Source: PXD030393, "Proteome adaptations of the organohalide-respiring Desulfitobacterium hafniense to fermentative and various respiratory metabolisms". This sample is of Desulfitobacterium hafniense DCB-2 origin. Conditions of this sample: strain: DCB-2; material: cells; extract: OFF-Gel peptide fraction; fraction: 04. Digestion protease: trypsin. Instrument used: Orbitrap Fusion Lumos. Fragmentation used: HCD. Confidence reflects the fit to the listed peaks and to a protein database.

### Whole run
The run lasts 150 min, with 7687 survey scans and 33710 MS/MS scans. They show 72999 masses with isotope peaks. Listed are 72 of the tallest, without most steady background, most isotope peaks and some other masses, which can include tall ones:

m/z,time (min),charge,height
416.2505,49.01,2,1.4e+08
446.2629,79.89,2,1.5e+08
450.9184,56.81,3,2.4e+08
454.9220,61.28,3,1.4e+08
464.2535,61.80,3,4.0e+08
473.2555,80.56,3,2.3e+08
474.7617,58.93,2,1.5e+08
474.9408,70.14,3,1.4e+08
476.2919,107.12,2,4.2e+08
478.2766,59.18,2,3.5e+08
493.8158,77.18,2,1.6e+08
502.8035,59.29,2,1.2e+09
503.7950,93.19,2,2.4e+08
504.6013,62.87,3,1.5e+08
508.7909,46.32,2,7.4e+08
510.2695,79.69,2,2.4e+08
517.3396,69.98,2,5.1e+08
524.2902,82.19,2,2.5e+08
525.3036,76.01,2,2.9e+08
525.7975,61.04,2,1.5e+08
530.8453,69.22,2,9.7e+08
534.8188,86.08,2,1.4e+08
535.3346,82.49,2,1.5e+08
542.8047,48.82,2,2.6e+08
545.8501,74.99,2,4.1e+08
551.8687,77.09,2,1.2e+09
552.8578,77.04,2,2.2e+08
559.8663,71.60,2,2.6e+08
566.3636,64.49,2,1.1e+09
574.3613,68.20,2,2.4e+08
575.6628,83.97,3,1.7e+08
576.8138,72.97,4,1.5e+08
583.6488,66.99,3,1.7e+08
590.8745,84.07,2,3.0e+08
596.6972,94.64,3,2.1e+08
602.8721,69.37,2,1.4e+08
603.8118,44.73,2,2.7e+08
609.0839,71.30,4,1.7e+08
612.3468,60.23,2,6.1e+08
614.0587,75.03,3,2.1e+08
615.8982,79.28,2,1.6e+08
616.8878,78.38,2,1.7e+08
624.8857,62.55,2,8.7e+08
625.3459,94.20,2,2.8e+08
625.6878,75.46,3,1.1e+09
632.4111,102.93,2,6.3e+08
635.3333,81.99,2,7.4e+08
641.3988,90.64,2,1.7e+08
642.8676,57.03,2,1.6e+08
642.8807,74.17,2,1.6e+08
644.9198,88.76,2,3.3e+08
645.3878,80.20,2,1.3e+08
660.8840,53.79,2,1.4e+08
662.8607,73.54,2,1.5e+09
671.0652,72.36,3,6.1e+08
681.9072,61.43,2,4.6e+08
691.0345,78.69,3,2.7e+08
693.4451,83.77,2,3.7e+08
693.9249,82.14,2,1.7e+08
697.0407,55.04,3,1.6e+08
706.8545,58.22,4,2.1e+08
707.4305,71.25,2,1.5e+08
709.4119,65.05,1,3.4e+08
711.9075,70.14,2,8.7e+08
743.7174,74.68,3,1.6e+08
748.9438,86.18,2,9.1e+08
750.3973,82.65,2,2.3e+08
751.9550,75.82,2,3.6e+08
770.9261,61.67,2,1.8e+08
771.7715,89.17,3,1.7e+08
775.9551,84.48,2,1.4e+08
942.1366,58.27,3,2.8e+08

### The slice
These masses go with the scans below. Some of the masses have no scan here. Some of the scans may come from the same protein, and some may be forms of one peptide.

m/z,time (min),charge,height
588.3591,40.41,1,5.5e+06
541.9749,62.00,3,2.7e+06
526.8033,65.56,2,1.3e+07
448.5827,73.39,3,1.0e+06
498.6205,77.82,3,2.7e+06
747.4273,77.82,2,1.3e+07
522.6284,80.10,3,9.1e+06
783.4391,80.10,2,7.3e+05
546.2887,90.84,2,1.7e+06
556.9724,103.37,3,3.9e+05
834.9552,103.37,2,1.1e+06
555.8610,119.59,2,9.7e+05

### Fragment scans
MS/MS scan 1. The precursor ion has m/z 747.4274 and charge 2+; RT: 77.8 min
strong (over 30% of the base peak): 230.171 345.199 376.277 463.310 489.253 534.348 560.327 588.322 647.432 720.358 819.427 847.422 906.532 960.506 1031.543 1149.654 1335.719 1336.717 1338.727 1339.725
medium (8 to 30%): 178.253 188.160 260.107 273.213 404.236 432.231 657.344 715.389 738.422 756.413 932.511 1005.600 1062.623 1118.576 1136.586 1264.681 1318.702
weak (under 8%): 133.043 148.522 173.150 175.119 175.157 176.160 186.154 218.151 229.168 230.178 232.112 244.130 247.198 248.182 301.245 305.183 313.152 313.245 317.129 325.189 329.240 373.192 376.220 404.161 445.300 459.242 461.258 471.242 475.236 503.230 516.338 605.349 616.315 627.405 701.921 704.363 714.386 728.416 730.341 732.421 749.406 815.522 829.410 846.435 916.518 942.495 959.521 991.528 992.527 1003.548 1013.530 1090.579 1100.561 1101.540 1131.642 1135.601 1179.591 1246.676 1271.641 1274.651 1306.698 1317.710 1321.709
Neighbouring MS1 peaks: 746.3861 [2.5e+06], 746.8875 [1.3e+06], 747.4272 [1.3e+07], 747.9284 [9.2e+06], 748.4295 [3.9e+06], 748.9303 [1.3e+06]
Best match: [TMT6plex]-DSGVC[Carbamidomethyl]VLASK[TMT6plex] [very high, 99%]
Protein: DNA-directed RNA polymerase subunit beta (rpoB, B8G1V8)
Annotation:
imm C(cam) 133.043
tag ion 230.171
int VC[Carbamidomethyl]-CO 232.112
int SGV 244.130
int VC[Carbamidomethyl] 260.107
int GVC[Carbamidomethyl] 317.129
b1 345.199
int C[Carbamidomethyl]VL 373.192
y1 376.277
int SGVC[Carbamidomethyl] 404.161
a2 404.236
b2 432.231
y2-H2O 445.300
a3 461.258
y2 463.310
b3-H2O 471.242
b3 489.253
y3-H2O 516.338
y3 534.348
a4 560.327
b4 588.322
y4 647.432
b5-H2O 730.341
prec-H2O^2 738.422
a6 819.427
b6-H2O 829.410
b6 847.422
y6 906.532
a7 932.511
b7-H2O 942.495
b7 960.506
a8 1003.548
y7 1005.600
b8-H2O 1013.530
b8 1031.543
y8 1062.623
a9 1090.579
b9-H2O 1100.561
b9 1118.576
y9-H2O 1131.642
y9 1149.654

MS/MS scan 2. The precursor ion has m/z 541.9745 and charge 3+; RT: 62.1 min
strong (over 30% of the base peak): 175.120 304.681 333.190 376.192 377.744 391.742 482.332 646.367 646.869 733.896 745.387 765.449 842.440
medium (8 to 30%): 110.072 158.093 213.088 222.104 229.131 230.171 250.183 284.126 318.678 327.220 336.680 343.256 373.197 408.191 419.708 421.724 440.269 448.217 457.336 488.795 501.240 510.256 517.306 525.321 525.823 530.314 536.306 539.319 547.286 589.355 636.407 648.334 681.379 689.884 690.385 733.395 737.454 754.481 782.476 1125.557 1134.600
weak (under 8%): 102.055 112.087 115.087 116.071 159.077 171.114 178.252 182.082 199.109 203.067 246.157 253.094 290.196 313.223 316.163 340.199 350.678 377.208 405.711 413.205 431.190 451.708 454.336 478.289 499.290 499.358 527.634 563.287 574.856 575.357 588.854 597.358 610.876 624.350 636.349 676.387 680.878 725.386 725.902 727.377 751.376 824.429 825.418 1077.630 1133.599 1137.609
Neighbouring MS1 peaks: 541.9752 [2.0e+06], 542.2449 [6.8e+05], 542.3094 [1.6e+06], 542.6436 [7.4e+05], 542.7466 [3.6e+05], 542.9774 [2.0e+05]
Best match: [TMT6plex]-LRPGEPPTVDSAR [very high, 99%]
Protein: DNA-directed RNA polymerase subunit beta (rpoB, B8G1V8)
Annotation:
imm E 102.055
imm R-NH3 112.087
y1-NH3 158.093
int SA 159.077
int PT-CO 171.114
y1 175.120
int PT 199.109
int DS 203.067
y2-NH3 229.131
tag ion 230.171
y2 246.157
b2^2 250.183
int PGE 284.126
b3-NH3^2 290.196
y3-NH3 316.163
b4^2 327.220
y3 333.190
b1 343.256
y7^2 373.197
b5^2 391.742
int PTVD 413.205
y8^2 421.724
y4-NH3 431.190
b6^2 440.269
y4 448.217
b2-NH3 482.332
b7^2 488.795
b2 499.358
int PPTVD 510.256
b8-H2O^2 530.314
b8^2 539.319
y5 547.286
y11^2 563.287
b9^2 588.854
b9^2 M+1 589.355
b4-NH3 636.407
b10^2 646.367
b10^2 M+1 646.869
y6 648.334
b11-H2O^2 680.878
b11^2 689.884
y7-H2O 727.377
y7 745.387
a5 754.481
b5-NH3 765.449
b5 782.476
y8-H2O 824.429
y8-NH3 825.418
y8 842.440
b8 1077.630
y11 1125.557

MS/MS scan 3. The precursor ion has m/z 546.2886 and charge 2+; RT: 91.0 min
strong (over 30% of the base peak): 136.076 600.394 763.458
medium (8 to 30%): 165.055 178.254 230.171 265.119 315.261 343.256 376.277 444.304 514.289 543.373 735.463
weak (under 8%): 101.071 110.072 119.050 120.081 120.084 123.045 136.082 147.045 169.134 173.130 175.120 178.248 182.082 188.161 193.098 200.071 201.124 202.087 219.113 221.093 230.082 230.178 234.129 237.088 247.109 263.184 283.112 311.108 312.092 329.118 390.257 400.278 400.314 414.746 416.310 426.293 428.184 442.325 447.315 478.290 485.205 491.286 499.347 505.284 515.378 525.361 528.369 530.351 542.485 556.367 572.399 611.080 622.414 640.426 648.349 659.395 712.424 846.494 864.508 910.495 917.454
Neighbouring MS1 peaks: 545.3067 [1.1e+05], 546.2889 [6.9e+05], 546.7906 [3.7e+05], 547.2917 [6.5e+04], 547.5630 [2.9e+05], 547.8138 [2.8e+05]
Best match: [TMT6plex]-ITVGYM[Oxidation]Y [very high, 99%]
Protein: DNA-directed RNA polymerase subunit beta (rpoB, B8G1V8)
Annotation:
imm Y 136.076
int TV-CO 173.130
y1 182.082
int GY-CO 193.098
int TV 201.124
int GY 221.093
tag ion 230.171
y2-CH4SO 265.119
y2-H2O 311.108
a1 315.261
y2 329.118
b1 343.256
a2 416.310
b2-H2O 426.293
y3-CH4SO 428.184
b2 444.304
y4-CH4SO 485.205
prec-CH4SO^2 514.289
a3 515.378
b3-H2O 525.361
b3 543.373
a4 572.399
b4 600.394
a5 735.463
b5 763.458
b6-CH4SO 846.494
b6 910.495

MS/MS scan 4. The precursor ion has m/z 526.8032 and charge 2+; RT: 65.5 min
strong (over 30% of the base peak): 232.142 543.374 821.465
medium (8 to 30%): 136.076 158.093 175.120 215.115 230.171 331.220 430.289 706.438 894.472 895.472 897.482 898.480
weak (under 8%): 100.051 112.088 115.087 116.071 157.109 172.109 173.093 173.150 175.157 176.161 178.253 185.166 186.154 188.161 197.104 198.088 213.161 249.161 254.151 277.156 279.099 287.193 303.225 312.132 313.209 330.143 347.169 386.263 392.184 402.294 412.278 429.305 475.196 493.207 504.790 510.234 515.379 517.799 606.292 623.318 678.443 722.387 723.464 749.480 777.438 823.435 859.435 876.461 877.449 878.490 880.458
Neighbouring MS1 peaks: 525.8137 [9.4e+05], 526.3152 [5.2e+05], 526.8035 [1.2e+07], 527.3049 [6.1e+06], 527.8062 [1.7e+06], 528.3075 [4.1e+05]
Best match: [TMT6plex]-TVLYDGR [very high, 99%]
Protein: DNA-directed RNA polymerase subunit beta (rpoB, B8G1V8)
Annotation:
imm R-NH3 112.088
imm Y 136.076
y1-H2O 157.109
y1-NH3 158.093
y1 175.120
int VL-CO 185.166
int VL 213.161
y2-NH3 215.115
tag ion 230.171
y2 232.142
int LY-CO 249.161
int LY 277.156
int YD 279.099
a1 303.225
y3-NH3 330.143
b1 331.220
y3 347.169
int LYD 392.184
a2 402.294
b2-H2O 412.278
b2 430.289
y4-NH3 493.207
y4 510.234
a3 515.379
prec-H2O^2 517.799
b3 543.374
y5-NH3 606.292
y5 623.318
a4 678.443
b4 706.438
y6 722.387
b5 821.465
b6 878.490

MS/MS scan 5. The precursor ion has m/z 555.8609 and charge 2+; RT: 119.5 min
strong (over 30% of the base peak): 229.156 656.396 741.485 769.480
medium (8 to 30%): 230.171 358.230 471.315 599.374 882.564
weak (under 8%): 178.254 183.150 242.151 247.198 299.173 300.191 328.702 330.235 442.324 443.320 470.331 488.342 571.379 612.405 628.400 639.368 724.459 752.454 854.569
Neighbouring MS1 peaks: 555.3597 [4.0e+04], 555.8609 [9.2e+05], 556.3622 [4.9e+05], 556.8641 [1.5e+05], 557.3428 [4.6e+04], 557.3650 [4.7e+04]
Best match: [TMT6plex]-QLQGLIPL [very high, 99%]
Protein: Stage 0 sporulation protein A homolog (Dhaf_3481, B8FQ38)
Annotation:
y2 229.156
tag ion 230.171
int LQ 242.151
int LQG 299.173
a1 330.235
b1 358.230
a2 443.320
b2 471.315
a3 571.379
b3 599.374
a4 628.400
b4-NH3 639.368
b4 656.396
a5 741.485
b5-NH3 752.454
b5 769.480
a6 854.569
b6 882.564

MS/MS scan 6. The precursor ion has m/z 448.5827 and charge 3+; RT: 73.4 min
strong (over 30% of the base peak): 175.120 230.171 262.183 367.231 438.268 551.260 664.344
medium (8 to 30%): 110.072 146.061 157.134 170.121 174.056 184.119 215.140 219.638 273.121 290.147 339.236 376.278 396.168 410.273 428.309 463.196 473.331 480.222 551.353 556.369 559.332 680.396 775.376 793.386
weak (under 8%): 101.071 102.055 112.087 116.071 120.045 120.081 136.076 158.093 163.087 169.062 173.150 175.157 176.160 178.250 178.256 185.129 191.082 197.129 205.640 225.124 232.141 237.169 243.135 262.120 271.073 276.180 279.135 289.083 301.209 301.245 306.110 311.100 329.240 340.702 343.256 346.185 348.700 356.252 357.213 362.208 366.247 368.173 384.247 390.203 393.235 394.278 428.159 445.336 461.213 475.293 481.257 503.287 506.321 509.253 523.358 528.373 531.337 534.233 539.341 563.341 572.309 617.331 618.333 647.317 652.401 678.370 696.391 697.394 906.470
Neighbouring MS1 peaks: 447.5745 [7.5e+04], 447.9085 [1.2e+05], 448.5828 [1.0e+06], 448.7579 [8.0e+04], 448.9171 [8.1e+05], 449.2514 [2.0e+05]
Best match: [TMT6plex]-HAIELAW[Trp->Kynurenin]DR [high, 90%]
Protein: Stage 0 sporulation protein A homolog (Dhaf_3481, B8FQ38)
Annotation:
imm E 102.055
imm H 110.072
imm R-NH3 112.087
int AI-CO 157.134
y1-NH3 158.093
y1 175.120
b1^2 184.119
int AI 185.129
int IE-CO 215.140
b2^2 219.638
int IE-H2O 225.124
tag ion 230.171
int IE 243.135
int AW[Trp->Kynurenin] 262.120
y2-NH3 273.121
b3^2 276.180
y2 290.147
int W[Trp->Kynurenin]D 306.110
a1 339.236
b4^2 340.702
b1 367.231
a2 410.273
b2 438.268
y3-NH3 463.196
y3 480.222
a3 523.358
y4-NH3 534.233
y4 551.260
b3 551.353
y5-NH3 647.317
a4 652.401
y5 664.344
b4 680.396
y6-H2O 775.376
y6 793.386
y7 906.470

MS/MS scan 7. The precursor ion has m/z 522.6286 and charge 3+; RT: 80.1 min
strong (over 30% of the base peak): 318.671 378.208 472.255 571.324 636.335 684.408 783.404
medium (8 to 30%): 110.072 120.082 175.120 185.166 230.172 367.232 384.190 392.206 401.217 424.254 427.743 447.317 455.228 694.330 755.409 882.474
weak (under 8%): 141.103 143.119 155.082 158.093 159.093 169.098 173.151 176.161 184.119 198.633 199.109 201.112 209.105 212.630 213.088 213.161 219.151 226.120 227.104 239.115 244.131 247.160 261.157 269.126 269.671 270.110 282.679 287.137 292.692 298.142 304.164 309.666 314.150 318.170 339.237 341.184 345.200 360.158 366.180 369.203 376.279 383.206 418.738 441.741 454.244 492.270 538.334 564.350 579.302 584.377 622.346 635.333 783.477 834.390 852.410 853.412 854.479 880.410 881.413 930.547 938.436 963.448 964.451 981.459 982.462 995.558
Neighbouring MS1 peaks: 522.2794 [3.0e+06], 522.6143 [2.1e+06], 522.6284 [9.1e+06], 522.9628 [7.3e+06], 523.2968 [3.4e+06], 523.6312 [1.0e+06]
Best match: [TMT6plex]-HGPDFVLVAPER [very high, 99%]
Protein: DNA-directed RNA polymerase subunit beta (rpoB, B8G1V8)
Annotation:
imm H 110.072
imm F 120.082
int AP-CO 141.103
int GP 155.082
y1-NH3 158.093
int AP 169.098
y1 175.120
b1^2 184.119
int VL-CO 185.166
int PE-CO 199.109
y3^2 201.112
b2^2 212.630
int PD 213.088
int VL 213.161
int PE 227.104
tag ion 230.172
b3^2 261.157
int GPD 270.110
y2-NH3 287.137
int APE 298.142
y2 304.164
b4-H2O^2 309.666
b4^2 318.671
a1 339.237
int PDF 360.158
b1 367.232
y3-H2O 383.206
y3-NH3 384.190
b5^2 392.206
y3 401.217
b2 424.254
b6^2 441.741
y4-H2O 454.244
y4-NH3 455.228
y4 472.255
y5 571.324
b4 636.335
y6 684.408
a5 755.409
b5 783.404
y7 783.477
a6 854.479
b6 882.474
y8 930.547
b7 995.558

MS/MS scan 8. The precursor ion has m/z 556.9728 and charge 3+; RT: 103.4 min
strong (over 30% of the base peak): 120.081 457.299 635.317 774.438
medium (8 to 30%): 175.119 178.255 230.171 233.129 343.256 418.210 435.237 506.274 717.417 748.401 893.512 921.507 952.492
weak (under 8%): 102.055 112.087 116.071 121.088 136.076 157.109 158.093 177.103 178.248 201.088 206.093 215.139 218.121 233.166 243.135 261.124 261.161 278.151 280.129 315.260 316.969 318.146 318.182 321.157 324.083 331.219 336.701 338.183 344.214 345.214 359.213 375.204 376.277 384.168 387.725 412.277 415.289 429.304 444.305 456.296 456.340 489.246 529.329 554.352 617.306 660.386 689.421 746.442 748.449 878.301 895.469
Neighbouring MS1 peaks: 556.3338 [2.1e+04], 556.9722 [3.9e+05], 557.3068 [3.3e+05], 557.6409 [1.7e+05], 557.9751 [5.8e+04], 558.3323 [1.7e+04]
Best match: [TMT6plex]-INPYGFIEAPYR [very high, 99%]
Protein: DNA-directed RNA polymerase subunit beta (rpoB, B8G1V8)
Annotation:
imm E 102.055
imm R-NH3 112.087
imm F 120.081
imm Y 136.076
y1-H2O 157.109
y1-NH3 158.093
y1 175.119
int EA 201.088
int IE-CO 215.139
y3^2 218.121
tag ion 230.171
int PY-CO 233.129
int FI-CO 233.166
int IE 243.135
int PY 261.124
int FI 261.161
a1 315.260
int PYG 318.146
int GFI 318.182
y2-NH3 321.157
y2 338.183
b1 343.256
y3-NH3 418.210
a2 429.304
y3 435.237
b2 457.299
y4-NH3 489.246
y4 506.274
b3 554.352
y5-H2O 617.306
y5 635.317
a4 689.421
b4 717.417
a5 746.442
y6 748.401
b5 774.438
a6 893.512
y7 895.469
b6 921.507
y8 952.492

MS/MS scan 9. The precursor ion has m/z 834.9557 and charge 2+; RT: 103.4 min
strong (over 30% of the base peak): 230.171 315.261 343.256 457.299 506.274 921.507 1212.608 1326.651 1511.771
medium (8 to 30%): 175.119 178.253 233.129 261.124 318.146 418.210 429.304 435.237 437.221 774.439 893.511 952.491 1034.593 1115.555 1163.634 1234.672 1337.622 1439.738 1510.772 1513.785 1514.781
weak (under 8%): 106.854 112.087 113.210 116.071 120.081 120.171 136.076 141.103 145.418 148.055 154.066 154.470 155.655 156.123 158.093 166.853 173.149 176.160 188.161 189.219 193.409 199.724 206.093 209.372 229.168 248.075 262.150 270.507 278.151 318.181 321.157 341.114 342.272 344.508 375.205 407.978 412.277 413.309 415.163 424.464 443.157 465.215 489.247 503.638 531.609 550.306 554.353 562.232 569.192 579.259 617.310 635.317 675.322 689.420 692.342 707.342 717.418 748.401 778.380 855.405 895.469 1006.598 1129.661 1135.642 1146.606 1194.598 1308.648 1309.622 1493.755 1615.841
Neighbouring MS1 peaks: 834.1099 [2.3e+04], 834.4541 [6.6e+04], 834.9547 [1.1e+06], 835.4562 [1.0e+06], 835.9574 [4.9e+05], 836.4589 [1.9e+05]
The same neutral mass as scan 8, in a different charge state and at about the same time. Shared peaks include scan 8's b6, y1, y3, y4, y5, y6, y7 and y8.
Best match: [TMT6plex]-INPYGFIEAPYR [very high, 99%]
Protein: DNA-directed RNA polymerase subunit beta (rpoB, B8G1V8)
Annotation:
imm R-NH3 112.087
imm F 120.081
imm Y 136.076
y1-NH3 158.093
y1 175.119
tag ion 230.171
int PY-CO 233.129
int PY 261.124
a1 315.261
int PYG 318.146
int GFI 318.181
y2-NH3 321.157
b1 343.256
y3-NH3 418.210
a2 429.304
y3 435.237
b2 457.299
int PYGF 465.215
y4-NH3 489.247
y4 506.274
b3 554.353
y5-H2O 617.310
y5 635.317
a4 689.420
int PYGFIE 707.342
b4 717.418
y6 748.401
b5 774.439
a6 893.511
y7 895.469
b6 921.507
y8 952.491
a7 1006.598
b7 1034.593
y9 1115.555
a8 1135.642
b8-NH3 1146.606
b8 1163.634
y10-H2O 1194.598
y10 1212.608
b9 1234.672
y11-H2O 1308.648
y11-NH3 1309.622
y11 1326.651

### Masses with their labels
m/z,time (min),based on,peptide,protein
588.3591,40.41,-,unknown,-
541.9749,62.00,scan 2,[TMT6plex]-LRPGEPPTVDSAR,rpoB
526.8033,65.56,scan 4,[TMT6plex]-TVLYDGR,rpoB
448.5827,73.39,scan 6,[TMT6plex]-HAIELAW[Trp->Kynurenin]DR,Stage 0 sporulation protein A homolog (B8FQ38)
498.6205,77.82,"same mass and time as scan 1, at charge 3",[TMT6plex]-DSGVC[Carbamidomethyl]VLASK[TMT6plex],rpoB
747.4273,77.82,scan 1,[TMT6plex]-DSGVC[Carbamidomethyl]VLASK[TMT6plex],rpoB
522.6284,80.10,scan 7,[TMT6plex]-HGPDFVLVAPER,rpoB
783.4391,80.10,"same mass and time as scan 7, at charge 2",[TMT6plex]-HGPDFVLVAPER,rpoB
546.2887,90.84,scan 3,[TMT6plex]-ITVGYM[Oxidation]Y,rpoB
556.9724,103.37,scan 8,[TMT6plex]-INPYGFIEAPYR,rpoB
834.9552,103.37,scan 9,[TMT6plex]-INPYGFIEAPYR,rpoB
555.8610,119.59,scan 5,[TMT6plex]-QLQGLIPL,Stage 0 sporulation protein A homolog (B8FQ38)

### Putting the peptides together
- Scans 1, 2, 3, 4, 7, 8 and 9: 6 peptides of DNA-directed RNA polymerase subunit beta (rpoB, B8G1V8). These scans cover residues 238-250, 449-460, 506-517, 579-588, 917-923 and 932-938 of its 1115 residues.
- Scans 5 and 6: 2 peptides of Stage 0 sporulation protein A homolog (Dhaf_3481, B8FQ38). These scans cover residues 120-127 and 224-232 of its 272 residues.